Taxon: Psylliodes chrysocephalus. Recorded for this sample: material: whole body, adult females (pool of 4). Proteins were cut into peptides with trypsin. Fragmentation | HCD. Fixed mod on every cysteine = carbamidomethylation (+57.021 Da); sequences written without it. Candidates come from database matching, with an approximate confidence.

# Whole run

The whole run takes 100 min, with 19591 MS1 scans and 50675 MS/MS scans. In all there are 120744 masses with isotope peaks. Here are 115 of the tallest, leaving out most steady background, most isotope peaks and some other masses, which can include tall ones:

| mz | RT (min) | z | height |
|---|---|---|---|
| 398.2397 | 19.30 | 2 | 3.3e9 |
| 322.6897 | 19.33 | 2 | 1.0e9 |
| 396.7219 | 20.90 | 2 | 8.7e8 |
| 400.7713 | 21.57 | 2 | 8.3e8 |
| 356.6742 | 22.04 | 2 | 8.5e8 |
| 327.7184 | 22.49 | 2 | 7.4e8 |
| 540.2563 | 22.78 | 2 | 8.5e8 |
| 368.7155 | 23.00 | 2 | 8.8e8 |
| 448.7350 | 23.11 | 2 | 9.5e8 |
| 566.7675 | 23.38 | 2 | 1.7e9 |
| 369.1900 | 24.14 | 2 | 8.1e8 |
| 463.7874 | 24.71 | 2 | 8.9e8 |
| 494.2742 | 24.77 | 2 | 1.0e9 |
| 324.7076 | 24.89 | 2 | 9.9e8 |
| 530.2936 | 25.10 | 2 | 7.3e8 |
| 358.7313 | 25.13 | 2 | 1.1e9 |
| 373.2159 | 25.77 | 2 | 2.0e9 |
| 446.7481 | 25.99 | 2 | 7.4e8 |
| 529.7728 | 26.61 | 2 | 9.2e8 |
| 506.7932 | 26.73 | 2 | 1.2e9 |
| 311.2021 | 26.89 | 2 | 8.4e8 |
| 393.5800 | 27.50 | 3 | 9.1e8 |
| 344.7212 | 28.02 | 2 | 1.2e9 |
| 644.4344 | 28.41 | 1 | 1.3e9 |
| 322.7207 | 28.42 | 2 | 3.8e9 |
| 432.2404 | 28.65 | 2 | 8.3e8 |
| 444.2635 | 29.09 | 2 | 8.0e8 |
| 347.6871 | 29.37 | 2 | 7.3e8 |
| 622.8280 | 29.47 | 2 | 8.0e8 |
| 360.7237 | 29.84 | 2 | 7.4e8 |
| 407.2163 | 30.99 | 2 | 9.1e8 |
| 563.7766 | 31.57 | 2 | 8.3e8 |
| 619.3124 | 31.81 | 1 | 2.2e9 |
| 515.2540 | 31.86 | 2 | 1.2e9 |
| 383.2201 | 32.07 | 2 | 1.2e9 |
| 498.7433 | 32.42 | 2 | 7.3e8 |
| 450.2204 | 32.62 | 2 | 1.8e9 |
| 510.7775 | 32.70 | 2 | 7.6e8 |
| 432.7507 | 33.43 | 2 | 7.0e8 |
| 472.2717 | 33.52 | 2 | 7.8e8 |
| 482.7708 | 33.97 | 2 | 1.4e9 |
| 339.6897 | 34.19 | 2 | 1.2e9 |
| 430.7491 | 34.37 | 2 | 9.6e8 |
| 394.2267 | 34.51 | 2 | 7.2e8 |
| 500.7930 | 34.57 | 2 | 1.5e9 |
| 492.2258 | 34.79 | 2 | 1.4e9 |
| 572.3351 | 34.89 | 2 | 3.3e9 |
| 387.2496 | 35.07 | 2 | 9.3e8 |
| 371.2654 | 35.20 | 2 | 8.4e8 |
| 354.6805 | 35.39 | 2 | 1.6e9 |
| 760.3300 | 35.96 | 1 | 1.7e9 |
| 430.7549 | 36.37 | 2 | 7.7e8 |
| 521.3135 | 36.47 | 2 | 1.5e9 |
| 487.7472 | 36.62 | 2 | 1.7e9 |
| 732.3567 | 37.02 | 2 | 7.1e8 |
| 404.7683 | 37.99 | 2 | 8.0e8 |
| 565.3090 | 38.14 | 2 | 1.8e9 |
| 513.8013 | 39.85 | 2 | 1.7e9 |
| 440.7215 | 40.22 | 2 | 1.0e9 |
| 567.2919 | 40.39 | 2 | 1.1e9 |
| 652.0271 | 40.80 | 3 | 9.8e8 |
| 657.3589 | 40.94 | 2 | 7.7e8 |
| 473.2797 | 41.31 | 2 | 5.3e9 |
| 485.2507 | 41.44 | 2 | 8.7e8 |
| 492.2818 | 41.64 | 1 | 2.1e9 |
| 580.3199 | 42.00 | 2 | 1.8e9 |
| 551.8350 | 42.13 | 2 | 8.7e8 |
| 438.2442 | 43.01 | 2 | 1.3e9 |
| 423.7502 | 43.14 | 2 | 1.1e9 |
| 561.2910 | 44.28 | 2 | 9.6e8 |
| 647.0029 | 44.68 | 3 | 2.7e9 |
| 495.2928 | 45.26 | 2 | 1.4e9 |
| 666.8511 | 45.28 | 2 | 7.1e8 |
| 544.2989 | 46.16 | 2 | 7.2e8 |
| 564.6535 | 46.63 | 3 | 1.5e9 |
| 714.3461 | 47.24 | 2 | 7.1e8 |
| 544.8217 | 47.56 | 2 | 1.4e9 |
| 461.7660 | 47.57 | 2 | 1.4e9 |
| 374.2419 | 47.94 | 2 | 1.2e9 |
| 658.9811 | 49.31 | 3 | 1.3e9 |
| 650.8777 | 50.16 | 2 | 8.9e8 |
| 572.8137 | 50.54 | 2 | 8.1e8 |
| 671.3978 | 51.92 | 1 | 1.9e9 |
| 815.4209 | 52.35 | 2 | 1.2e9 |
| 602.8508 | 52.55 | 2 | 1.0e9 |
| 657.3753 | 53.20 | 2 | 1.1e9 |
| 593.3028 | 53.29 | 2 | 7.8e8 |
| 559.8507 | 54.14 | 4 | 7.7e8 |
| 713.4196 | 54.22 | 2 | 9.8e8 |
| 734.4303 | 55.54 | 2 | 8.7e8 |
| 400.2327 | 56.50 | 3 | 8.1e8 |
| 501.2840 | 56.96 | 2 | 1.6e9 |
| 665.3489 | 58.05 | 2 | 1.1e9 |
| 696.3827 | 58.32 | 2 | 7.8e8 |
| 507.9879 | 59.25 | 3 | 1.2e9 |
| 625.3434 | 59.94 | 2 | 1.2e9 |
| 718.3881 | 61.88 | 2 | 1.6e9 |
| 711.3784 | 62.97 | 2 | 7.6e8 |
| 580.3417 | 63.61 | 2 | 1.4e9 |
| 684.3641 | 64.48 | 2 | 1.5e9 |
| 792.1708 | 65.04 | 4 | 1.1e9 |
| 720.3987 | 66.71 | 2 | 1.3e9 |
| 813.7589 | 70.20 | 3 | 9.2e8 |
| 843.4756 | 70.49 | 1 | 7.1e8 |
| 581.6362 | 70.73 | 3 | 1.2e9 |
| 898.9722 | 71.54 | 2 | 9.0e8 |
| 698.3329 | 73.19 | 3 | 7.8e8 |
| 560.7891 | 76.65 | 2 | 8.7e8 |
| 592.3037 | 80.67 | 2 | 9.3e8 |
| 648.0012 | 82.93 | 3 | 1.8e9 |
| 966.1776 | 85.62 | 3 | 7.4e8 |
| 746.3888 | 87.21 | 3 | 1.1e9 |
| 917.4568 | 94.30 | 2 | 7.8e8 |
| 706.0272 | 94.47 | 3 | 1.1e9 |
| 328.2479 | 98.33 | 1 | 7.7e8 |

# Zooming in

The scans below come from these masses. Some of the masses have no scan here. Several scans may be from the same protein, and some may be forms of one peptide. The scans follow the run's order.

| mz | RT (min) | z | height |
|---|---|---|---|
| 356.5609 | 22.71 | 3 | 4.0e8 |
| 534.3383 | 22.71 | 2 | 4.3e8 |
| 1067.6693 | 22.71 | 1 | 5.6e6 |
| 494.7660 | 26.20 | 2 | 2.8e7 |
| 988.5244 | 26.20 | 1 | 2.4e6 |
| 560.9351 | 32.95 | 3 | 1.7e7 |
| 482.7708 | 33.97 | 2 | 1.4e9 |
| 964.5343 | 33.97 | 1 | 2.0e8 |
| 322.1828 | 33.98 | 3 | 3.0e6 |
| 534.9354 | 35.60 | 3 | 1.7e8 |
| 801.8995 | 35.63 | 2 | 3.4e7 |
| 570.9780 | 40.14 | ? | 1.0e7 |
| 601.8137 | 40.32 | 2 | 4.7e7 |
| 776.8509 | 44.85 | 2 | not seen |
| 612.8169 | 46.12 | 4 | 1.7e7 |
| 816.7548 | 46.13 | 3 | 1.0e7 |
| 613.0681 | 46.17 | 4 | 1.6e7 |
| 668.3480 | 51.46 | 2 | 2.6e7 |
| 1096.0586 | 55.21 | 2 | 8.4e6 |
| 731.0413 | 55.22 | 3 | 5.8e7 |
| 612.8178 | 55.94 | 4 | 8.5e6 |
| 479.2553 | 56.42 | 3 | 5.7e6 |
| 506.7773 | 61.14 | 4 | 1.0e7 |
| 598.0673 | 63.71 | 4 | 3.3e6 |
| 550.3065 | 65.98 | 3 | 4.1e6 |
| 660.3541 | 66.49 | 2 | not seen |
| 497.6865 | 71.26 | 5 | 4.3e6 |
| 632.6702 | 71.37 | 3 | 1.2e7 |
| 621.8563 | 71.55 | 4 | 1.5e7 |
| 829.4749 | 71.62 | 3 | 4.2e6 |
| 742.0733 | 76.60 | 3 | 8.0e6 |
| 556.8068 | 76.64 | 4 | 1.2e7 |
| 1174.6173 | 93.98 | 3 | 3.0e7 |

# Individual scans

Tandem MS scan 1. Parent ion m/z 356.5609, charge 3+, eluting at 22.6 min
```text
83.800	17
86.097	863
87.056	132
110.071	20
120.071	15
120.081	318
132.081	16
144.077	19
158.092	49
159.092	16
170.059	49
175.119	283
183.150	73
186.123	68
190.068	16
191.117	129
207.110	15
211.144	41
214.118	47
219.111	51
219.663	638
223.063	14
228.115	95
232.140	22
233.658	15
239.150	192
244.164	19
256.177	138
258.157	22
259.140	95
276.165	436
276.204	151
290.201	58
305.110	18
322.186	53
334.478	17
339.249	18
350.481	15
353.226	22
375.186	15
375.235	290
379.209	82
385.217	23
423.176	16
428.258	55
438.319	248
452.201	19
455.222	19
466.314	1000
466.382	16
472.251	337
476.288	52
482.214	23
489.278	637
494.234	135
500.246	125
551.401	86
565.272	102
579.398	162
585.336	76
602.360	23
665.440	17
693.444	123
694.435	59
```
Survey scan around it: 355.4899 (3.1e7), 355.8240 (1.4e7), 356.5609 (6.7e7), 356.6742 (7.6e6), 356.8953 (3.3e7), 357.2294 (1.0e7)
Assigned peaks: 175.12 -> y1+ +R, 276.17 -> y2+ +T, 375.24 -> y3+ +V, 489.28 -> y4+ +N, 602.36 -> y5+ +L, 256.18 -> b2+ +VR, 353.23 -> b3+ +P, 466.31 -> b4+ +L, 233.66 -> b4++, 579.40 -> b5+ +L, 290.20 -> b5++, 693.44 -> b6+ +N, 158.09 -> y1-NH3+, 258.16 -> y2-H2O+, 259.14 -> y2-NH3+, 472.25 -> y4-NH3+, 585.34 -> y5-NH3+, 476.29 -> y8-NH3++, 239.15 -> b2-NH3+, 120.08 -> b2-NH3++, 438.32 -> a4+, 551.40 -> a5+, 665.44 -> a6+, 183.15 -> int PL-CO, 186.12 -> int NV-CO, 211.14 -> int PL, 214.12 -> int NV, 86.10 -> immonium L/I, 87.06 -> immonium N
Proposed peptide: VRPLLNVTR
Assignment confidence: firm

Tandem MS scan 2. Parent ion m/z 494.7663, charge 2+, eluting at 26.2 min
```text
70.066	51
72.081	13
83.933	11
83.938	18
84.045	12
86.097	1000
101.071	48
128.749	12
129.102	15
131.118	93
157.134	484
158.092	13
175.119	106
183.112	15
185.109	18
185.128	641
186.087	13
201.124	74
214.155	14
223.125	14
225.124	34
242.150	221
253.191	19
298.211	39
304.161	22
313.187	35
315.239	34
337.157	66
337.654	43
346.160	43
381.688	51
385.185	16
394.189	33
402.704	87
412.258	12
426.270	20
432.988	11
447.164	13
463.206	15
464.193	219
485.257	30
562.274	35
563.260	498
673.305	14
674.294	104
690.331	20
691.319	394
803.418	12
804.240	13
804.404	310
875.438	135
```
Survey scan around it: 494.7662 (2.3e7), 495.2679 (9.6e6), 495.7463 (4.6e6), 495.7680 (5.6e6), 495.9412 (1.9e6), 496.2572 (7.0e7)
Assigned peaks: 175.12 -> y1+ +R, 304.16 -> y2+ +Q[+0.9840], 464.19 -> y3+ +C, 563.26 -> y4+ +V, 691.32 -> y5+ +Q, 346.16 -> y5++, 804.40 -> y6+ +L, 402.70 -> y6++, 875.44 -> y7+ +A, 185.13 -> b2+ +LA, 298.21 -> b3+ +L, 426.27 -> b4+ +Q, 158.09 -> y1-NH3+, 447.16 -> y3-NH3+, 674.29 -> y5-NH3+, 394.19 -> y6-NH3++, 157.13 -> a2+, 214.16 -> int LQ-CO, 242.15 -> int LQ, 313.19 -> int ALQ, 412.26 -> int ALQV, 72.08 -> immonium V, 84.05 -> immonium Q-NH3, 86.10 -> immonium L/I, 101.07 -> immonium Q
Proposed peptide: LALQVCQ[+0.9840]R
Assignment confidence: firm

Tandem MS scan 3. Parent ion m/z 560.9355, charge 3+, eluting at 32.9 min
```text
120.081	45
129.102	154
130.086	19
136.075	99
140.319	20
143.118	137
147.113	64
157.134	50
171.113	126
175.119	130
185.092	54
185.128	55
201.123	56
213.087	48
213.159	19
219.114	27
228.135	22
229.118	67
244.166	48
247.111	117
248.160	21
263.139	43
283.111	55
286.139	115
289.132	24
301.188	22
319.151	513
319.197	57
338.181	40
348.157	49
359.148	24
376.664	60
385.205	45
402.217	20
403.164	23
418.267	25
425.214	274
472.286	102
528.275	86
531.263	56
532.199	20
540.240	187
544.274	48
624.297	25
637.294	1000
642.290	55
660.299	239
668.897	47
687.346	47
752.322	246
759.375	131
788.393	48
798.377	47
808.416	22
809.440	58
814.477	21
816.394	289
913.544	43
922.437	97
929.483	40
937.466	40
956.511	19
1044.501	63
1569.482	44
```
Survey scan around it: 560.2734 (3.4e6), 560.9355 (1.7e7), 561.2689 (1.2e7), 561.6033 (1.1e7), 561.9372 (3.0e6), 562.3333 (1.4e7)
Assigned peaks: 175.12 -> y1+ +R, 338.18 -> y2+ +Y, 425.21 -> y3+ +S, 540.24 -> y4+ +D, 637.29 -> y5+ +P, 319.15 -> y5++, 752.32 -> y6+ +D, 376.66 -> y6++, 922.44 -> y8+ +GL, 289.13 -> b2+ +KC, 402.22 -> b3+ +L, 531.26 -> b4+ +E, 660.30 -> b5+ +E, 759.38 -> b6+ +V, 816.39 -> b7+ +G, 929.48 -> b8+ +L, 1044.50 -> b9+ +D, 642.29 -> b5-H2O+, 798.38 -> b7-H2O+, 788.39 -> a7+, 143.12 -> int GL-CO, 171.11 -> int GL, 185.09 -> int DP-CO, 201.12 -> int EV-CO, 213.09 -> int DP, 229.12 -> int EV, 286.14 -> int EVG, 385.21 -> int VGLD, 403.16 -> int CLE, 136.08 -> immonium Y
Proposed peptide: KCLEEVGLDPDSYR
Assignment confidence: firm

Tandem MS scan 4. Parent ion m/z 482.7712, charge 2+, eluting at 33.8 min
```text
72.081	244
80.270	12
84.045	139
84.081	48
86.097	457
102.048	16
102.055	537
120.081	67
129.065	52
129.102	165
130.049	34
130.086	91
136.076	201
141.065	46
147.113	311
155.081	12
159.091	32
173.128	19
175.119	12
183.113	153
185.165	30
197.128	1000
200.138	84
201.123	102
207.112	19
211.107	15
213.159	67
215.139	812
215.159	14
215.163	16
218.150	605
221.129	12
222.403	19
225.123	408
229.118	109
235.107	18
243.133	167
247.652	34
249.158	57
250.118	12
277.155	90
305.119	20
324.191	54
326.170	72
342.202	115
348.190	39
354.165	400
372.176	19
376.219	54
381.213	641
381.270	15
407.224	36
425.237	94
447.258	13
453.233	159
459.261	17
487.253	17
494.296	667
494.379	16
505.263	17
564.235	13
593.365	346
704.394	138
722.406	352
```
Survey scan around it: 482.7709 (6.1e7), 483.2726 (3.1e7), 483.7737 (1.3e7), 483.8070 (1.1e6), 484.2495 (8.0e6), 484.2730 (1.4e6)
Assigned peaks: 147.11 -> y1+ +K, 218.15 -> y2+ +A, 381.21 -> y3+ +Y, 494.30 -> y4+ +L, 247.65 -> y4++, 593.37 -> y5+ +V, 722.41 -> y6+ +E, 243.13 -> b2+ +EL, 372.18 -> b3+ +E, 129.10 -> y1-H2O+, 130.09 -> y1-NH3+, 200.14 -> y2-H2O+, 201.12 -> y2-NH3+, 704.39 -> y6-H2O+, 225.12 -> b2-H2O+, 354.17 -> b3-H2O+, 453.23 -> b4-H2O+, 102.06 -> a1+, 215.14 -> a2+, 185.17 -> int VL-CO, 207.11 -> int YA-CO, 211.11 -> int EV-H2O, 213.16 -> int VL, 229.12 -> int EV, 235.11 -> int YA, 249.16 -> int LY-CO, 277.16 -> int LY, 324.19 -> int LEV-H2O, 342.20 -> int LEV, 348.19 -> int LYA, 447.26 -> int VLYA, 505.26 -> int EVLY, 72.08 -> immonium V, 84.05 -> immonium E-H2O, 84.08 -> immonium K-NH3, 86.10 -> immonium L/I, 136.08 -> immonium Y
Proposed peptide: ELEVLYAK
Assignment confidence: firm

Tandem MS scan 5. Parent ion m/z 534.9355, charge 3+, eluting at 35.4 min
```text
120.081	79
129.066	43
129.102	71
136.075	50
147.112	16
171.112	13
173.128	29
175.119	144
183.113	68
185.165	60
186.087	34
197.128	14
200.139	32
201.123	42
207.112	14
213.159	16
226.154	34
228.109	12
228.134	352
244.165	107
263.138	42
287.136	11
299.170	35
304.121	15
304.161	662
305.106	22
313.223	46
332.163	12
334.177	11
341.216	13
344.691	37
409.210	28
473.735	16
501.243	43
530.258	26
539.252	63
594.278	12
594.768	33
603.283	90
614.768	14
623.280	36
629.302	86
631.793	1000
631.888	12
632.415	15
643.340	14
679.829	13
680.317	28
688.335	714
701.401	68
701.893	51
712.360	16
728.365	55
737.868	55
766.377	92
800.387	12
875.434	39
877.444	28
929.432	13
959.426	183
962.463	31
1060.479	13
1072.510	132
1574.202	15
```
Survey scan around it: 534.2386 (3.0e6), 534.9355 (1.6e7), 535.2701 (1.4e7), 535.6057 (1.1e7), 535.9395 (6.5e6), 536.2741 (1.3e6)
Assigned peaks: 175.12 -> y1+ +R, 304.16 -> y2+ +E, 344.69 -> y5++ +LRD, 409.21 -> y6++ +E, 473.74 -> y7++ +E, 539.25 -> y8++ +M, 603.28 -> y9++ +Q, 631.79 -> y10++ +G, 688.34 -> y11++ +L, 737.87 -> y12++ +V, 766.38 -> y13++ +G, 129.07 -> b2+ +AG, 228.13 -> b3+ +V, 341.22 -> b4+ +L, 287.14 -> y2-NH3+, 800.39 -> y6-NH3+, 929.43 -> y7-NH3+, 1060.48 -> y8-NH3+, 594.28 -> y9-H2O++, 594.77 -> y9-NH3++, 623.28 -> y10-NH3++, 200.14 -> a3+, 313.22 -> a4+, 171.11 -> int LG, 185.17 -> int VL-CO, 186.09 -> int GQ, 213.16 -> int VL, 299.17 -> int LGQ
Proposed peptide: AGVLGQMEELRDER
Assignment confidence: firm

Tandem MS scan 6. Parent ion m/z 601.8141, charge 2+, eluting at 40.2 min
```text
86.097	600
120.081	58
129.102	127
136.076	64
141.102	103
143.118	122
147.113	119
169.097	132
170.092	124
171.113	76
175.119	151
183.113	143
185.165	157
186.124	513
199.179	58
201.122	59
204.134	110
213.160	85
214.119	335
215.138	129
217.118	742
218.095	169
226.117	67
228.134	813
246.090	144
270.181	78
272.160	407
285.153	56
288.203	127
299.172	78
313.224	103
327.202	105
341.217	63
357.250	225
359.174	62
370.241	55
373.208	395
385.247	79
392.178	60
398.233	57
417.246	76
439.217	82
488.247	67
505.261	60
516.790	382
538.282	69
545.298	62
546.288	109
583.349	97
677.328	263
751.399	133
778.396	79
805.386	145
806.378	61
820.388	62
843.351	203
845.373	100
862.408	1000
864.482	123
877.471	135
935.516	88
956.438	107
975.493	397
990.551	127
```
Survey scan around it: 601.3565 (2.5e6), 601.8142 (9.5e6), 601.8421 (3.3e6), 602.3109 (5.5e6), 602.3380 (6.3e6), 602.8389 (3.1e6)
Relative to scan 5, this peptide measures about 400.17 Da lighter. Recurring here: scan 5's b3+, b4+ and y1+. Shifted by that mass, divided by the ion's charge: scan 5's y11++ to 488.25 (y8++ here).
Assigned peaks: 175.12 -> y1+ +R, 288.20 -> y2+ +L, 417.25 -> y3+ +E, 546.29 -> y4+ +E, 677.33 -> y5+ +M, 805.39 -> y6+ +Q, 862.41 -> y7+ +G, 975.49 -> y8+ +L, 488.25 -> y8++, 228.13 -> b3+ +AGV, 341.22 -> b4+ +L, 313.22 -> a4+, 270.18 -> int GVL, 299.17 -> int LGQ, 86.10 -> immonium L/I
Proposed peptide: AGVLGQMEELR
Assignment confidence: firm
Likely co-fragmented peptide: NVIVEYIPEK/2 at m/z 602.34, with 147.11 -> y1+, 214.12 -> b2+, 327.20 -> b3+, 373.21 -> y3+, 778.40 -> y6+, 877.47 -> y7+, 990.55 -> y8+

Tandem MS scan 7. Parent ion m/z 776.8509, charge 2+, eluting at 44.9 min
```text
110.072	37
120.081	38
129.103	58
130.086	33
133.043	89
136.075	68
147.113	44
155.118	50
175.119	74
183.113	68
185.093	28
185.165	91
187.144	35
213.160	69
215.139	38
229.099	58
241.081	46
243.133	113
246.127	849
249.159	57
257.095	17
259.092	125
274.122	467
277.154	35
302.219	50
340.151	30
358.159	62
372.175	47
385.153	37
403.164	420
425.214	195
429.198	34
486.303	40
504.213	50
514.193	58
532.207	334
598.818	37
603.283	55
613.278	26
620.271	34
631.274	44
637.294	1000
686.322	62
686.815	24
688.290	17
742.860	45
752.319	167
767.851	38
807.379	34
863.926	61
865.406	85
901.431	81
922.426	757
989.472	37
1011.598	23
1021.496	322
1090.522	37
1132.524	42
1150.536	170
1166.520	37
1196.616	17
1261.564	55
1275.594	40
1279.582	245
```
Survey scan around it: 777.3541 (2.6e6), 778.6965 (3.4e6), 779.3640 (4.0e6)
Compared with scan 3, this peptide measures about 128.10 Da lighter. The peaks in common include scan 3's y1+, y3+, y5+, y6+ and y8+. Moved by the same mass: that scan's b3+ to 274.12 (b2+ here), b4+ to 403.16 (b3+ here), b5+ to 532.21 (b4+ here), b6+ to 631.27 (b5+ here), b7+ to 688.29 (b6+ here).
Assigned peaks: 175.12 -> y1+ +R, 425.21 -> y3+ +SY, 637.29 -> y5+ +PD, 752.32 -> y6+ +D, 865.41 -> y7+ +L, 922.43 -> y8+ +G, 1021.50 -> y9+ +V, 1150.54 -> y10+ +E, 1279.58 -> y11+ +E, 274.12 -> b2+ +CL, 403.16 -> b3+ +E, 532.21 -> b4+ +E, 631.27 -> b5+ +V, 688.29 -> b6+ +G, 620.27 -> y5-NH3+, 1132.52 -> y10-H2O+, 1261.56 -> y11-H2O+, 385.15 -> b3-H2O+, 514.19 -> b4-H2O+, 133.04 -> a1+, 246.13 -> a2+, 504.21 -> a4+, 603.28 -> a5+, 767.85 -> prec-H2O++, 215.14 -> int LE-CO, 241.08 -> int EE-H2O, 243.13 -> int LE, 259.09 -> int EE, 340.15 -> int EEV-H2O, 358.16 -> int EEV, 372.18 -> int LEE, 136.08 -> immonium Y
Proposed peptide: CLEEVGLDPDSYR
Assignment confidence: firm

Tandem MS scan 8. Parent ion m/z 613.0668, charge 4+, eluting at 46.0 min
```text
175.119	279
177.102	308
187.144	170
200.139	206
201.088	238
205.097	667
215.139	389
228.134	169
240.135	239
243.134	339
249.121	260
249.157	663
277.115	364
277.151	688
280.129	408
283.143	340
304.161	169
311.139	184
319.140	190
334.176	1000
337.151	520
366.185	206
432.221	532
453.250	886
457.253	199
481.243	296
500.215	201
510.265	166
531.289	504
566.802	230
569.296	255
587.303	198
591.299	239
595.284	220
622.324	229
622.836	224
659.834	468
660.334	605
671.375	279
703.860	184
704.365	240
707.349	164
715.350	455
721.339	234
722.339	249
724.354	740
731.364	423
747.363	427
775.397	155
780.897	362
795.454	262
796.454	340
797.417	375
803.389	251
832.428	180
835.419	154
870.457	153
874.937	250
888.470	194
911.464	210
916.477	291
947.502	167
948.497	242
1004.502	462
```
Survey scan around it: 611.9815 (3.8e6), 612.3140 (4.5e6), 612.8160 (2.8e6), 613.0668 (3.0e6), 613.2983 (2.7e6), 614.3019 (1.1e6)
Assigned peaks: 175.12 -> y1+ +R, 304.16 -> y2+ +E, 432.22 -> y3+ +Q, 531.29 -> y4+ +V, 660.33 -> y5+ +E, 747.36 -> y6+ +S, 1004.50 -> y9+ +GSL, 566.80 -> y10++ +K, 659.83 -> y12++ +GE, 724.35 -> y13++ +E, 780.90 -> y14++ +L, 874.94 -> y16++ +ST, 587.30 -> b5+, 888.47 -> b8+ +LST, 715.35 -> y13-H2O++, 240.14 -> b2-H2O+, 569.30 -> b5-H2O+, 870.46 -> b8-H2O+
Proposed peptide: EKTDLLSTLEGEKGSLSEVQER isolated at M+1
Assignment confidence: firm

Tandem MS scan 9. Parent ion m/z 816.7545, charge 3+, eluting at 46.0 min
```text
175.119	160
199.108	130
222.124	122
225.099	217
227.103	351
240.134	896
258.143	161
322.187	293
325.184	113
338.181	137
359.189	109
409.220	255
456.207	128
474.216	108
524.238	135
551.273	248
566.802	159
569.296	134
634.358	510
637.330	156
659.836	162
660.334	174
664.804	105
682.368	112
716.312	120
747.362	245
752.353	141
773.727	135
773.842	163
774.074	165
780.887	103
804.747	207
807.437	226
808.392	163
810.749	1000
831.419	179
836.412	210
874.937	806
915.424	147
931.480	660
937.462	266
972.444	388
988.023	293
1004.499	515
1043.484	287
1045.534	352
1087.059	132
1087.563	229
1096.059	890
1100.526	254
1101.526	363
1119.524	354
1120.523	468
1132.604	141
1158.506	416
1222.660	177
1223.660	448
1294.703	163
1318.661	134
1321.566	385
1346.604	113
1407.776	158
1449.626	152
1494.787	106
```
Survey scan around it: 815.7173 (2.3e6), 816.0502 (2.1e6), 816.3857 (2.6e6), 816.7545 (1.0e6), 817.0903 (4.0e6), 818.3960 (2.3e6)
Assigned peaks: 175.12 -> y1+ +R, 660.33 -> y5+, 747.36 -> y6+ +S, 1004.50 -> y9+ +GSL, 1132.60 -> y10+ +K, 566.80 -> y10++, 1318.66 -> y12+ +GE, 659.84 -> y12++, 780.89 -> y14++ +LE, 831.42 -> y15++ +T, 874.94 -> y16++ +S, 931.48 -> y17++ +L, 988.02 -> y18++ +L, 1045.53 -> y19++ +D, 1096.06 -> y20++ +T, 258.14 -> b2+ +EK, 359.19 -> b3+ +T, 474.22 -> b4+ +D, 1087.06 -> y20-H2O++, 240.13 -> b2-H2O+, 456.21 -> b4-H2O+, 569.30 -> b5-H2O+, 682.37 -> b6-H2O+, 810.75 -> prec-H2O+++, 1087.56 -> y20-H2O++ isotope
Proposed peptide: EKTDLLSTLEGEKGSLSEVQER
Assignment confidence: firm
Likely co-fragmented peptide: GAWVHPEIDNPEYTSDPNLYK/3 at m/z 815.71, with 551.27 -> b5+, 634.36 -> y5+, 836.41 -> y7+, 937.46 -> y8+, 1100.53 -> y9+, 1119.52 -> b10+

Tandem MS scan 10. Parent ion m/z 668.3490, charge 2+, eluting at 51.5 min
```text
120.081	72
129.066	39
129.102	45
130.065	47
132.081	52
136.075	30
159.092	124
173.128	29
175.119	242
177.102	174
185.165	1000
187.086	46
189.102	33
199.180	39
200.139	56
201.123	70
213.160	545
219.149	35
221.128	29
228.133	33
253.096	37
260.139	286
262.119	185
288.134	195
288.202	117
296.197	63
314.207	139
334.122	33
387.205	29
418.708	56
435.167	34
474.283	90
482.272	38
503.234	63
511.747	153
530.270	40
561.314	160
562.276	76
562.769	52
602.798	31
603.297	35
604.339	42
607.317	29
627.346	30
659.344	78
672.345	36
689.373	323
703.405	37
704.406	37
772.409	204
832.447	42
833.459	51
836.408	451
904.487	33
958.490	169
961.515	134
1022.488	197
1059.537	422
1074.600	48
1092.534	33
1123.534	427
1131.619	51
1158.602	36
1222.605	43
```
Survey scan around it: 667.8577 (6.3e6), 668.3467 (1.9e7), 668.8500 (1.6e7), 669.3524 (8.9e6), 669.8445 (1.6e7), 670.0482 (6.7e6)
Assigned peaks: 175.12 -> y1+ +R, 288.20 -> y2+ +I, 474.28 -> y3+ +W, 561.31 -> y4+ +S, 689.37 -> y5+ +Q, 836.41 -> y6+ +M[+15.9949], 418.71 -> y6++, 1022.49 -> y7+ +W, 511.75 -> y7++, 1123.53 -> y8+ +T, 562.28 -> y8++, 1222.61 -> y9+ +V, 213.16 -> b2+ +IV, 314.21 -> b3+ +T, 672.35 -> y5-NH3+, 772.41 -> y6-CH4SO+, 958.49 -> y7-CH4SO+, 503.23 -> y7-NH3++, 1059.54 -> y8-CH4SO+, 530.27 -> y8-CH4SO++, 1158.60 -> y9-CH4SO+, 602.80 -> y9-H2O++, 603.30 -> y9-NH3++, 296.20 -> b3-H2O+, 482.27 -> b4-H2O+, 185.17 -> a2+, 659.34 -> prec-H2O++, 173.13 -> int VT-CO, 201.12 -> int VT, 260.14 -> int TW-CO, 288.13 -> int TW, 334.12 -> int WM[+15.9949], 387.21 -> int VTW, 435.17 -> int TWM[+15.9949], 159.09 -> immonium W
Proposed peptide: IVTWM[+15.9949]QSWIR
Assignment confidence: firm

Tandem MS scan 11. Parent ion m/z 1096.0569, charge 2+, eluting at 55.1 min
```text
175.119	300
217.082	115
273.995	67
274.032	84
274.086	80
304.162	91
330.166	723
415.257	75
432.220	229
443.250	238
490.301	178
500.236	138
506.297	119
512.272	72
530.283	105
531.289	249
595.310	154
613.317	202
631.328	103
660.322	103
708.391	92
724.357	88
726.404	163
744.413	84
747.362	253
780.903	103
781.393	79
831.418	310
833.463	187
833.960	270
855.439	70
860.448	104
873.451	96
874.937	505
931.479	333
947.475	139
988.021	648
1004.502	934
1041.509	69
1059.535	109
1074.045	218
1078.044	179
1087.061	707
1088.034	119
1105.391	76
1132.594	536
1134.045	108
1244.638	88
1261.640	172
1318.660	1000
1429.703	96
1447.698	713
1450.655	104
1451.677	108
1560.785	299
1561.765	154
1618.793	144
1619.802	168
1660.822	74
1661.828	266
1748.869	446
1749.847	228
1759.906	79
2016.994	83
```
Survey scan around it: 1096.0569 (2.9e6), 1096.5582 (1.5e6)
Relative to scan 9, the neutral mass is about 257.14 Da lighter. The peaks in common include that scan's y9+, y10+, y12+, y14++, y15++, y16++, y17++ and y18++.
Assigned peaks: 175.12 -> y1+ +R, 304.16 -> y2+ +E, 432.22 -> y3+ +Q, 531.29 -> y4+ +V, 747.36 -> y6+ +SE, 860.45 -> y7+ +L, 947.48 -> y8+ +S, 1004.50 -> y9+ +G, 1132.59 -> y10+ +K, 1261.64 -> y11+ +E, 1318.66 -> y12+ +G, 1447.70 -> y13+ +E, 724.36 -> y13++, 1560.79 -> y14+ +L, 780.90 -> y14++, 1661.83 -> y15+ +T, 831.42 -> y15++, 1748.87 -> y16+ +S, 874.94 -> y16++, 931.48 -> y17++ +L, 988.02 -> y18++ +L, 217.08 -> b2+ +TD, 330.17 -> b3+ +L, 443.25 -> b4+ +L, 530.28 -> b5+ +S, 631.33 -> b6+ +T, 744.41 -> b7+ +L, 873.45 -> b8+ +E, 1244.64 -> b12+, 1660.82 -> b16+, 1759.91 -> b17+ +V, 2016.99 -> b19+ +QE, 1429.70 -> y13-H2O+, 512.27 -> b5-H2O+, 613.32 -> b6-H2O+, 726.40 -> b7-H2O+, 855.44 -> b8-H2O+, 1041.51 -> b10-H2O+, 415.26 -> a4+, 1087.06 -> prec-H2O++
Proposed peptide: TDLLSTLEGEKGSLSEVQER
Assignment confidence: firm

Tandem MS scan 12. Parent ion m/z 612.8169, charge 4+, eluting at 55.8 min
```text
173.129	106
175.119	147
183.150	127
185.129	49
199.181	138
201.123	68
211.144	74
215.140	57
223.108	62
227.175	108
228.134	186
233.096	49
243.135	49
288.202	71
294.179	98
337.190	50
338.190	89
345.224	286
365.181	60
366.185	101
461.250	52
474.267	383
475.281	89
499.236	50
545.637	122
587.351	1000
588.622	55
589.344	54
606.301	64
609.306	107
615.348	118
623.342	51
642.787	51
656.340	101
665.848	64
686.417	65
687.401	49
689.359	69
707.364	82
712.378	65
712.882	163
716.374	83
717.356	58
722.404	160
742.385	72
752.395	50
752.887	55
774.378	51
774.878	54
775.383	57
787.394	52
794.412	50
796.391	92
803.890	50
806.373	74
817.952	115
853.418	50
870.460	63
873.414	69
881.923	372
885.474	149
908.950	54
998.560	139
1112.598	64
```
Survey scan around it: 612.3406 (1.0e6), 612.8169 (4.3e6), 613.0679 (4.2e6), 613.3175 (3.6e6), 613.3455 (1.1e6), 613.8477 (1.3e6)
Assigned peaks: 175.12 -> y1+ +R, 288.20 -> y2+ +I, 345.22 -> y3+ +G, 474.27 -> y4+ +E, 587.35 -> y5+ +L, 294.18 -> y5++, 686.42 -> y6+ +V, 665.85 -> b12++, 716.37 -> b13++ +T, 796.39 -> b14++ +C, 853.42 -> b15++ +N, 881.92 -> b16++ +G, 707.36 -> b13-H2O++, 873.41 -> b16-NH3++, 215.14 -> int LT, 243.14 -> int LE
Proposed peptide: GVIDSHLVMHQLTCNGVLEGIR
Assignment confidence: firm

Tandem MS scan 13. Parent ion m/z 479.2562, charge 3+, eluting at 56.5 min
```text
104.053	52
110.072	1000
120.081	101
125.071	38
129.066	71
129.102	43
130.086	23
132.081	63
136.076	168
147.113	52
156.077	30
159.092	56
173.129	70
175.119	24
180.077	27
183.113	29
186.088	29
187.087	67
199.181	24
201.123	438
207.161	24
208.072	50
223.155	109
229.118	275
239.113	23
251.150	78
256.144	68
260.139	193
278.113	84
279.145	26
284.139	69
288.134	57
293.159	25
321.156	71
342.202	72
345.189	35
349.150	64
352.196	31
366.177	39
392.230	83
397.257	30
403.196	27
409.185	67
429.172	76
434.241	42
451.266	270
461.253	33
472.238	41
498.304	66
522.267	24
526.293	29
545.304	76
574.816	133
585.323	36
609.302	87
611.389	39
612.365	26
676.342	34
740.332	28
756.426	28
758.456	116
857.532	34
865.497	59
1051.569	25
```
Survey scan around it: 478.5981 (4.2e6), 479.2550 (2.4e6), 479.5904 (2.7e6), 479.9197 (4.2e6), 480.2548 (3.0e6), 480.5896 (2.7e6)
Assigned peaks: 147.11 -> y1+ +K, 461.25 -> y3+ +WQ, 865.50 -> y6+ +YKL, 1051.57 -> y7+ +W, 526.29 -> y7++, 574.82 -> y8++ +P, 288.13 -> b2+ +TW, 129.10 -> y1-H2O+, 130.09 -> y1-NH3+, 260.14 -> a2+, 136.08 -> immonium Y, 159.09 -> immonium W
Proposed peptide: TWPWYKLWQK
Assignment confidence: firm
Likely co-fragmented peptide: LTQELLMSLSM[+15.9949]R/3 at m/z 479.92, with 175.12 -> y1+, 409.19 -> y3+, 472.24 -> b4+, 585.32 -> b5+, 609.30 -> y5+

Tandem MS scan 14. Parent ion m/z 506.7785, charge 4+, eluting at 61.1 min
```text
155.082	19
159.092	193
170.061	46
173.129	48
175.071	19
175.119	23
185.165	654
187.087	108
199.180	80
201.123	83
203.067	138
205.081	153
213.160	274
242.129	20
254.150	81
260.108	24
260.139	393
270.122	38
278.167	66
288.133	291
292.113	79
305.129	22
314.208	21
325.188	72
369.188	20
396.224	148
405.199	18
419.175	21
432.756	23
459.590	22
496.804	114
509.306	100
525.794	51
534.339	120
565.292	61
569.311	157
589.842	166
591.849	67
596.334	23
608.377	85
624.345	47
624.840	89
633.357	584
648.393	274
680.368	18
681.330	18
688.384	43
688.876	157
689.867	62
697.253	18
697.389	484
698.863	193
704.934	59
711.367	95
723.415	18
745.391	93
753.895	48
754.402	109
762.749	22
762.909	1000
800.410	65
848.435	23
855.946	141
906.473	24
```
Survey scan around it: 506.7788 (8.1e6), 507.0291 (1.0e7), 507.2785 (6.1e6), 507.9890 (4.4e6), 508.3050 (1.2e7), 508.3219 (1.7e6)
Compared with scan 10, this peptide measures about 688.40 Da heavier. The peaks in common include scan 10's b2+ and b3+. Shifted by that mass, divided by the ion's charge: scan 10's y6++ to 762.91 (y12++ here), y7++ to 855.95 (y13++ here), y8++ to 906.47 (y14++ here).
Assigned peaks: 723.42 -> y6+, 496.80 -> y8++ +IR, 589.84 -> y9++ +W, 633.36 -> y10++ +S, 697.39 -> y11++ +Q, 762.91 -> y12++ +M, 855.95 -> y13++ +W, 906.47 -> y14++ +T, 213.16 -> b2+ +IV, 314.21 -> b3+ +T, 325.19 -> y5-NH3++, 624.84 -> y10-NH3++, 688.38 -> y11-H2O++, 688.88 -> y11-NH3++, 754.40 -> y12-NH3++, 185.17 -> a2+, 173.13 -> int VT-CO, 201.12 -> int VT, 260.11 -> int MQ, 260.14 -> int TW-CO, 270.12 -> int TW-H2O, 288.13 -> int TW, 419.18 -> int TWM, 159.09 -> immonium W
Proposed peptide: IVTWMQSWIRGYLSRK
Assignment confidence: firm

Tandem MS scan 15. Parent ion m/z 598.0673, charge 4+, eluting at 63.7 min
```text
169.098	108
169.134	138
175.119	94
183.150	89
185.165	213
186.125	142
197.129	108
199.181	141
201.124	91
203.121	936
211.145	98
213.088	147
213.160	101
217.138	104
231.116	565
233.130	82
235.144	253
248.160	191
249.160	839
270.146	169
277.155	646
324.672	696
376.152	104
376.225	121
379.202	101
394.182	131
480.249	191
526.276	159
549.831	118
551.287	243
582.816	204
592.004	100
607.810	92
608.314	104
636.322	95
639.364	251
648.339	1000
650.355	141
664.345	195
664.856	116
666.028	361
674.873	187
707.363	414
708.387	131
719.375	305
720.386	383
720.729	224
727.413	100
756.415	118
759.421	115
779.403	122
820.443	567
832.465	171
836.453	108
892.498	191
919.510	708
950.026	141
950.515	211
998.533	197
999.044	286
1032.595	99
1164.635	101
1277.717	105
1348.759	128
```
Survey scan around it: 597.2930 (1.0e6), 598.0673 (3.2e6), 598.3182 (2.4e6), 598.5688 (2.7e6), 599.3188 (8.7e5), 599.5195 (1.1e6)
Assigned peaks: 248.16 -> y2+ +TK, 379.20 -> y3+ +M, 480.25 -> y4+ +T, 551.29 -> y5+ +A, 648.34 -> y6+ +P, 324.67 -> y6++, 719.38 -> y7+ +A, 832.47 -> y8+ +L, 892.50 -> y15++, 950.03 -> y16++ +D, 998.53 -> y17++ +P, 666.03 -> y17+++, 720.39 -> y18+++ +Y, 231.12 -> b2+ +MV, 394.18 -> b3+ +Y, 779.40 -> b12++, 203.12 -> a2+, 270.15 -> int PAT, 376.15 -> int YPD
Proposed peptide: MVYPDFKLRYMILAPATMTK
Assignment confidence: firm

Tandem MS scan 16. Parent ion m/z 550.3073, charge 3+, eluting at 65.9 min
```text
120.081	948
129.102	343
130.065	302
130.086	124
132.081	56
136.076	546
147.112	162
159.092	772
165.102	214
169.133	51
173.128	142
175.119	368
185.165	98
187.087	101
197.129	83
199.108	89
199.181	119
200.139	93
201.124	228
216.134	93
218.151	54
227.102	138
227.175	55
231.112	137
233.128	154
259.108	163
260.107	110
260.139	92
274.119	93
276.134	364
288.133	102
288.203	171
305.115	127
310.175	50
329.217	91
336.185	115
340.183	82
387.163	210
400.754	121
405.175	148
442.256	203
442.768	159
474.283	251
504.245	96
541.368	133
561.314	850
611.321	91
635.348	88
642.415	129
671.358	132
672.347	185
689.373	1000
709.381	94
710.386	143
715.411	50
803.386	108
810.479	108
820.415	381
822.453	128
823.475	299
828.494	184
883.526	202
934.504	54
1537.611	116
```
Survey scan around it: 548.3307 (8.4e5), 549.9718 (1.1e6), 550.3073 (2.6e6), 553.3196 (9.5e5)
Assigned peaks: 175.12 -> y1+ +R, 288.20 -> y2+ +I, 474.28 -> y3+ +W, 561.31 -> y4+ +S, 689.37 -> y5+ +Q, 820.42 -> y6+ +M, 201.12 -> b2+ +LS, 329.22 -> b3+ +K, 541.37 -> b5+ +IV, 642.42 -> b6+ +T, 828.49 -> b7+ +W, 671.36 -> y5-H2O+, 672.35 -> y5-NH3+, 336.19 -> y5-H2O++, 803.39 -> y6-NH3+, 810.48 -> b7-H2O+, 173.13 -> a2+, 216.13 -> int SK, 260.11 -> int MQ, 260.14 -> int TW-CO, 274.12 -> int SW, 288.13 -> int TW, 159.09 -> immonium W
Proposed peptide: LSKIVTWMQSWIR isolated at M+1
Assignment confidence: firm

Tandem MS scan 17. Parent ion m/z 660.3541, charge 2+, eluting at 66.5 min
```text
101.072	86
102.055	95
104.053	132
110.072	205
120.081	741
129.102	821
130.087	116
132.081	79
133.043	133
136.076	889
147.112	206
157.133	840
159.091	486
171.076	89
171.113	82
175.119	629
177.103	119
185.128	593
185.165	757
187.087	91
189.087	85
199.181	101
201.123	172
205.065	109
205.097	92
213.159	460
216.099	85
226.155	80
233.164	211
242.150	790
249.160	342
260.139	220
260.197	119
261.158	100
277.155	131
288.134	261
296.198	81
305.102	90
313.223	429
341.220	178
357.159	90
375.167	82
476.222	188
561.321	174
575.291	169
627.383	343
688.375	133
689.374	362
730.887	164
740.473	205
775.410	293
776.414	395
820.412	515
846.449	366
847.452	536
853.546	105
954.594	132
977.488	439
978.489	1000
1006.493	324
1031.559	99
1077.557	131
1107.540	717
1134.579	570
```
Against scan 10, the neutral mass is about 15.99 Da lighter. The peaks in common include that scan's b2+, y1+ and y5+. Moved by the same mass: that scan's y6+ to 820.41, y7+ to 1006.49, y8+ to 1107.54.
Assigned peaks: 175.12 -> y1+ +R, 689.37 -> y5+, 820.41 -> y6+ +M, 1006.49 -> y7+ +W, 1107.54 -> y8+ +T, 213.16 -> b2+ +IV, 296.20 -> b3-H2O+, 185.17 -> a2+, 101.07 -> immonium Q, 104.05 -> immonium M, 159.09 -> immonium W
Proposed peptide: IVTWMQSWIR
Assignment confidence: good
Likely co-fragmented peptide: ALGVMASLVWDR/2 at m/z 659.35, with 185.13 -> b2+, 242.15 -> b3+, 341.22 -> b4+, 476.22 -> y3+, 575.29 -> y4+, 688.38 -> y5+, 775.41 -> y6+, 846.45 -> y7+, 977.49 -> y8+

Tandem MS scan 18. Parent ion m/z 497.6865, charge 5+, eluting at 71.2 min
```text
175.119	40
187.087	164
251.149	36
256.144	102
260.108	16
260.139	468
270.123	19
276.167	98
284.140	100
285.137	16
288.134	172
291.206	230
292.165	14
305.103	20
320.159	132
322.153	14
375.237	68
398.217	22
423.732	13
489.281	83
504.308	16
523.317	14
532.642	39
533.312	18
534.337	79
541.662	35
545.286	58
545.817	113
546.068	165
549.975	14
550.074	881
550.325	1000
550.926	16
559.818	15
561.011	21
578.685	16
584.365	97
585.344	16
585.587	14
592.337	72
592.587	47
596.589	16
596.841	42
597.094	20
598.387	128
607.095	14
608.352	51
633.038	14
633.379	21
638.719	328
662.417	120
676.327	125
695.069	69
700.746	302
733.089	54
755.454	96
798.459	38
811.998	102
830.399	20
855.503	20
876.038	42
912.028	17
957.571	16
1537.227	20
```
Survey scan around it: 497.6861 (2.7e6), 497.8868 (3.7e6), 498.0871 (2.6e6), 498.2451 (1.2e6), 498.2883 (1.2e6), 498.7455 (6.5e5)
Compared with scan 1, this peptide measures about 1416.74 Da heavier. Shared peaks include that scan's y1+, y2+, y3+ and y4+.
Assigned peaks: 175.12 -> y1+ +R, 276.17 -> y2+ +T, 375.24 -> y3+ +V, 489.28 -> y4+ +N, 534.34 -> y9++, 598.39 -> y10++ +K, 662.42 -> y11++ +Q, 755.45 -> y12++ +W, 812.00 -> y13++ +L, 541.66 -> y13+++, 876.04 -> y14++ +K, 584.37 -> y14+++, 957.57 -> y15++ +Y, 638.72 -> y15+++, 700.75 -> y16+++ +W, 733.09 -> y17+++ +P, 288.13 -> b2+ +TW, 585.34 -> y5-NH3+, 270.12 -> b2-H2O+, 260.14 -> a2+
Proposed peptide: TWPWYKLWQKVRPLLNVTR
Assignment confidence: firm

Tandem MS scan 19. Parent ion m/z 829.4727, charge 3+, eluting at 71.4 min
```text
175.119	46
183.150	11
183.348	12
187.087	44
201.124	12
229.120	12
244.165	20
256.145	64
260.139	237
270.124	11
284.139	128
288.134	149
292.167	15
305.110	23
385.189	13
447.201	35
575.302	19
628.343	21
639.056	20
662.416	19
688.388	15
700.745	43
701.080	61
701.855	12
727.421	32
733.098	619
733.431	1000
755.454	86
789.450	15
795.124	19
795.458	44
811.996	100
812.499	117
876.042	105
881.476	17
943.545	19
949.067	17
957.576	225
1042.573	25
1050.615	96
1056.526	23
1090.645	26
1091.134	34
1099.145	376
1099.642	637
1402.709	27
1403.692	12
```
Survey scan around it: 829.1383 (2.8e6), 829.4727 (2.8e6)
Assigned peaks: 175.12 -> y1+ +R, 812.50 -> y7+, 662.42 -> y11++, 755.45 -> y12++ +W, 812.00 -> y13++ +L, 876.04 -> y14++ +K, 957.58 -> y15++ +Y, 1050.62 -> y16++ +W, 700.75 -> y16+++, 1099.15 -> y17++ +P, 733.10 -> y17+++, 795.12 -> y18+++ +W, 288.13 -> b2+ +TW, 385.19 -> b3+ +P, 949.07 -> y15-NH3++, 270.12 -> b2-H2O+, 260.14 -> a2+, 447.20 -> int PWY, 575.30 -> int PWYK, 701.08 -> y16+++ isotope, 733.43 -> y17+++ isotope, 795.46 -> y18+++ isotope, 1099.64 -> y17++ isotope
Proposed peptide: TWPWYKLWQKVRPLLNVTR isolated at M+2
Assignment confidence: firm

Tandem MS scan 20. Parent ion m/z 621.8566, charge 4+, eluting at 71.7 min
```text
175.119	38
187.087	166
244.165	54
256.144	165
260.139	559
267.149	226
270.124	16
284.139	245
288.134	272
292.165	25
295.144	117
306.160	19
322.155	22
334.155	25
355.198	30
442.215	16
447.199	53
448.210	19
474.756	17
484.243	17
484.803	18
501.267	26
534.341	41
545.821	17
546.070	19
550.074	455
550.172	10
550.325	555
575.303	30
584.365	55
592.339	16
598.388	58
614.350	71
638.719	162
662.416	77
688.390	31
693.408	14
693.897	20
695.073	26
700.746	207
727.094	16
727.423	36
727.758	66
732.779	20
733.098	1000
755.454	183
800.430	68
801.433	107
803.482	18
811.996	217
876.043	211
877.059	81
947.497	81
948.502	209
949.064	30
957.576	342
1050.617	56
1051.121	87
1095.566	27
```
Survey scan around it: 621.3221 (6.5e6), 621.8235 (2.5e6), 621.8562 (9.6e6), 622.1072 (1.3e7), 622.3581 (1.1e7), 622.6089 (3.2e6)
Same neutral mass as scan 18, in a different charge state and at about the same time. Recurring here: scan 18's y12++, y13++, y14++, y14+++, y15++, y15+++, y16+++ and y17+++.
Assigned peaks: 175.12 -> y1+ +R, 484.80 -> y8++, 534.34 -> y9++ +V, 598.39 -> y10++ +K, 662.42 -> y11++ +Q, 755.45 -> y12++ +W, 812.00 -> y13++ +L, 876.04 -> y14++ +K, 584.37 -> y14+++, 957.58 -> y15++ +Y, 638.72 -> y15+++, 1050.62 -> y16++ +W, 700.75 -> y16+++, 733.10 -> y17+++ +P, 550.07 -> y17++++, 288.13 -> b2+ +TW, 803.48 -> y13-NH3++, 949.06 -> y15-NH3++, 270.12 -> b2-H2O+, 260.14 -> a2+, 256.14 -> int WP-CO, 284.14 -> int WP, 292.17 -> int YK, 447.20 -> int PWY, 550.33 -> y17++++ isotope, 1051.12 -> y16++ isotope
Proposed peptide: TWPWYKLWQKVRPLLNVTR
Assignment confidence: firm

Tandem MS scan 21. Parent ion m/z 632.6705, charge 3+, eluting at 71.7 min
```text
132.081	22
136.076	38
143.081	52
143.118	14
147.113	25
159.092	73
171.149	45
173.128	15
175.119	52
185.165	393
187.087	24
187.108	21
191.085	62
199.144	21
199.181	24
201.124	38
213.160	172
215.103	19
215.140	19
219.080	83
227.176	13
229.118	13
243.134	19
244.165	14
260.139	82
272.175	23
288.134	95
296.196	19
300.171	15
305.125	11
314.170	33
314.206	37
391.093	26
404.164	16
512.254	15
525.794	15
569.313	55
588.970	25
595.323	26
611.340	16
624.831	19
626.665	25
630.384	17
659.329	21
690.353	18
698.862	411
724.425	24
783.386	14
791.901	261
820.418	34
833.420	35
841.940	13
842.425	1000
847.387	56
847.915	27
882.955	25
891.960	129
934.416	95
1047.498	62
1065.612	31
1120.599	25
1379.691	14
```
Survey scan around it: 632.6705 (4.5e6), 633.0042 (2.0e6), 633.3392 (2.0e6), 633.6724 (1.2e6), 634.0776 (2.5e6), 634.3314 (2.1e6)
Compared with scan 14, the neutral mass is about 128.10 Da lighter. Recurring here: that scan's b2+ and b3+. Shifted by that mass, divided by the ion's charge: that scan's y6+ to 595.32 (y5+ here), y9++ to 525.79 (y8++ here), y10++ to 569.31 (y9++ here), y12++ to 698.86 (y11++ here), y13++ to 791.90 (y12++ here).
Assigned peaks: 175.12 -> y1+ +R, 595.32 -> y5+, 525.79 -> y8++ +WIR, 569.31 -> y9++ +S, 698.86 -> y11++ +MQ, 791.90 -> y12++ +W, 842.43 -> y13++ +T, 891.96 -> y14++ +V, 213.16 -> b2+ +IV, 314.21 -> b3+ +T, 1120.60 -> y9-NH3+, 624.83 -> y10-NH3++, 1379.69 -> y11-NH3+, 690.35 -> y11-NH3++, 783.39 -> y12-NH3++, 833.42 -> y13-H2O++, 882.96 -> y14-H2O++, 296.20 -> b3-H2O+, 185.17 -> a2+, 626.67 -> prec-H2O+++, 173.13 -> int VT-CO, 201.12 -> int VT, 260.14 -> int TW-CO, 272.18 -> int WI-CO, 288.13 -> int TW, 300.17 -> int WI, 136.08 -> immonium Y, 159.09 -> immonium W
Proposed peptide: IVTWMQSWIRGYLSR
Assignment confidence: firm

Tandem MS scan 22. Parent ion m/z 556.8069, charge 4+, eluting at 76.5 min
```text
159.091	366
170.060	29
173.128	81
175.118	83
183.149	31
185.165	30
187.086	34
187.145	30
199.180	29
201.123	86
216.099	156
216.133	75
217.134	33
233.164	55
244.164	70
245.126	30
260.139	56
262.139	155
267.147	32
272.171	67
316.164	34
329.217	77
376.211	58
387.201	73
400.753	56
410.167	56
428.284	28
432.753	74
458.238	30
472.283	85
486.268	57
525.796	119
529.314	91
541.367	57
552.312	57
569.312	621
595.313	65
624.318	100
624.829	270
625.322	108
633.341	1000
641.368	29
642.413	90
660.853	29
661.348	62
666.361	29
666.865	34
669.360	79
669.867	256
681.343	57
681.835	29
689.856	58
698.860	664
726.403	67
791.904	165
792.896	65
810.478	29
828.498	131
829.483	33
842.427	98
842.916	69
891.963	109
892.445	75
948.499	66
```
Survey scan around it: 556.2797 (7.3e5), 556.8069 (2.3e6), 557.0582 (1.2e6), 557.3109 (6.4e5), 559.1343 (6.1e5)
Relative to scan 21, this peptide measures about 328.21 Da heavier. The peaks in common include that scan's y1+, y5+, y8++, y9++, y11++, y12++, y13++ and y14++. Moved by the same mass: scan 21's b2+ to 541.37 (b5+ here), b3+ to 642.41 (b6+ here).
Assigned peaks: 175.12 -> y1+ +R, 595.31 -> y5+, 376.21 -> y6++ +R, 432.75 -> y7++ +I, 525.80 -> y8++ +W, 569.31 -> y9++ +S, 633.34 -> y10++ +Q, 698.86 -> y11++ +M, 791.90 -> y12++ +W, 842.43 -> y13++ +T, 891.96 -> y14++ +V, 948.50 -> y15++ +I, 201.12 -> b2+ +LS, 329.22 -> b3+ +K, 541.37 -> b5+ +IV, 642.41 -> b6+ +T, 828.50 -> b7+ +W, 245.13 -> y2-NH3+, 624.83 -> y10-NH3++, 689.86 -> y11-H2O++, 810.48 -> b7-H2O+, 173.13 -> a2+, 552.31 -> prec-H2O++++, 216.10 -> int QS, 216.13 -> int SK, 387.20 -> int VTW, 428.28 -> int SKIV, 159.09 -> immonium W
Proposed peptide: LSKIVTWMQSWIRGYLSR
Assignment confidence: firm

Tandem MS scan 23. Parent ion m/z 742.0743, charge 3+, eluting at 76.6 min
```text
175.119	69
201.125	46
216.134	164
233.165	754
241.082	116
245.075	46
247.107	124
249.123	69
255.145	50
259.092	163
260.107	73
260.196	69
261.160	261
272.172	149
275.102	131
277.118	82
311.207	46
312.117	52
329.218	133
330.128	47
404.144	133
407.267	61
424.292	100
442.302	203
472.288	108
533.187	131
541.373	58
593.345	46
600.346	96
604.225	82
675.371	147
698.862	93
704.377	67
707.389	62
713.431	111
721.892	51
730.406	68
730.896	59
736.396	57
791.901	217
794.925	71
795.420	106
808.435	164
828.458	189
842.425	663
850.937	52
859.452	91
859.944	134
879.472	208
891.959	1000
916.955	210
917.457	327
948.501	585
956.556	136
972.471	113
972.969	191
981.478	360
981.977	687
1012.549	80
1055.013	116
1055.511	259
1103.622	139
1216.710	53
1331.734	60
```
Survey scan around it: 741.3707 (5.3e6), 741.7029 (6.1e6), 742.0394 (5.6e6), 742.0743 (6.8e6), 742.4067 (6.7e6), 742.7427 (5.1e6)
The same neutral mass as scan 22, in a different charge state and at about the same time. The peaks in common include scan 22's b3+, b5+, y1+, y11++, y12++, y13++, y14++ and y15++.
Assigned peaks: 175.12 -> y1+ +R, 698.86 -> y11++, 791.90 -> y12++ +W, 842.43 -> y13++ +T, 891.96 -> y14++ +V, 948.50 -> y15++ +I, 1012.55 -> y16++ +K, 675.37 -> y16+++, 704.38 -> y17+++ +S, 201.13 -> b2+ +LS, 329.22 -> b3+ +K, 442.30 -> b4+ +I, 541.37 -> b5+ +V, 311.21 -> b3-H2O+, 424.29 -> b4-H2O+, 736.40 -> prec-NH3+++
Proposed peptide: LSKIVTWMQSWIRGYLSR
Assignment confidence: good

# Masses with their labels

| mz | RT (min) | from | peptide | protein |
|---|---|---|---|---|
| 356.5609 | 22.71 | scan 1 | VRPLLNVTR | Myosin heavy chain, muscle (A0A9P0CBR1) |
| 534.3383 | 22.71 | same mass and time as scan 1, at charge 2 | VRPLLNVTR | Myosin heavy chain, muscle (A0A9P0CBR1) |
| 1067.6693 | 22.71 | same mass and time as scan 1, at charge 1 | VRPLLNVTR | Myosin heavy chain, muscle (A0A9P0CBR1) |
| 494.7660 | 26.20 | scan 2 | LALQVCQ[+0.9840]R | Myosin heavy chain, muscle (A0A9P0CBR1) |
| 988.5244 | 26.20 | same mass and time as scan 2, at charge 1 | LALQVCQ[+0.9840]R | Myosin heavy chain, muscle (A0A9P0CBR1) |
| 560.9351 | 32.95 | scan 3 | KCLEEVGLDPDSYR | Myosin heavy chain, muscle (A0A9P0CBR1) |
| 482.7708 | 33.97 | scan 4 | ELEVLYAK | Myosin heavy chain, muscle (A0A9P0CBR1) |
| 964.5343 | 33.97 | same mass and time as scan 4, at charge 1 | ELEVLYAK | Myosin heavy chain, muscle (A0A9P0CBR1) |
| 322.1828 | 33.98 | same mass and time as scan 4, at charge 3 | ELEVLYAK | Myosin heavy chain, muscle (A0A9P0CBR1) |
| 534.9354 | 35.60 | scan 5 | AGVLGQMEELRDER | Myosin heavy chain, muscle (A0A9P0CBR1) |
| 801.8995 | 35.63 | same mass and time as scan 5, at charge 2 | AGVLGQMEELRDER | Myosin heavy chain, muscle (A0A9P0CBR1) |
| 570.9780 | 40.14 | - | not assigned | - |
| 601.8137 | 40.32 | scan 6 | AGVLGQMEELR | Myosin heavy chain, muscle (A0A9P0CBR1) |
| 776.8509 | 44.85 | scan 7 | CLEEVGLDPDSYR | Myosin heavy chain, muscle (A0A9P0CBR1) |
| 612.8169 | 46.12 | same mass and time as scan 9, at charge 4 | EKTDLLSTLEGEKGSLSEVQER | Myosin heavy chain, muscle (A0A9P0CBR1) |
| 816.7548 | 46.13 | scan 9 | EKTDLLSTLEGEKGSLSEVQER | Myosin heavy chain, muscle (A0A9P0CBR1) |
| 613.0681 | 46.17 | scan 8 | EKTDLLSTLEGEKGSLSEVQER isolated at M+1 | Myosin heavy chain, muscle (A0A9P0CBR1) |
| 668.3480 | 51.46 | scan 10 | IVTWM[+15.9949]QSWIR | Myosin heavy chain, muscle (A0A9P0CBR1) |
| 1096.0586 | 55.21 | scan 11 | TDLLSTLEGEKGSLSEVQER | Myosin heavy chain, muscle (A0A9P0CBR1) |
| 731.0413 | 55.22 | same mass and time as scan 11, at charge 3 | TDLLSTLEGEKGSLSEVQER | Myosin heavy chain, muscle (A0A9P0CBR1) |
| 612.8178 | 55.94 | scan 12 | GVIDSHLVMHQLTCNGVLEGIR | Myosin heavy chain, muscle (A0A9P0CBR1) |
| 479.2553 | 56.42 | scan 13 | TWPWYKLWQK | Myosin heavy chain, muscle (A0A9P0CBR1) |
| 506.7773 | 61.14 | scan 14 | IVTWMQSWIRGYLSRK | Myosin heavy chain, muscle (A0A9P0CBR1) |
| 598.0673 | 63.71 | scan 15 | MVYPDFKLRYMILAPATMTK | Myosin heavy chain, muscle (A0A9P0CBR1) |
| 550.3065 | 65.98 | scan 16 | LSKIVTWMQSWIR isolated at M+1 | Myosin heavy chain, muscle (A0A9P0CBR1) |
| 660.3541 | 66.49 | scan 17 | IVTWMQSWIR | Myosin heavy chain, muscle (A0A9P0CBR1) |
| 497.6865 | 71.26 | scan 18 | TWPWYKLWQKVRPLLNVTR | Myosin heavy chain, muscle (A0A9P0CBR1) |
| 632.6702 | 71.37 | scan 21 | IVTWMQSWIRGYLSR | Myosin heavy chain, muscle (A0A9P0CBR1) |
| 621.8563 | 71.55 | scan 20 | TWPWYKLWQKVRPLLNVTR | Myosin heavy chain, muscle (A0A9P0CBR1) |
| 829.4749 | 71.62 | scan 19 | TWPWYKLWQKVRPLLNVTR isolated at M+2 | Myosin heavy chain, muscle (A0A9P0CBR1) |
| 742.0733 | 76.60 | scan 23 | LSKIVTWMQSWIRGYLSR | Myosin heavy chain, muscle (A0A9P0CBR1) |
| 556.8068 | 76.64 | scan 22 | LSKIVTWMQSWIRGYLSR | Myosin heavy chain, muscle (A0A9P0CBR1) |
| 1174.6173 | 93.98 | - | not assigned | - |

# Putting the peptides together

- Scans 1, 2, 3, 4, 5, 6, 7, 8, 9, 10, 11, 12, 13, 14, 15, 16, 17, 18, 19, 20, 21, 22 and 23: 18 peptides of Myosin heavy chain, muscle (PSYICH_LOCUS1747, A0A9P0CBR1). These scans cover residues 681-702, 712-731, 741-754, 764-796, 806-813, 823-841, 869-876 and 880-901 of its 1962 residues.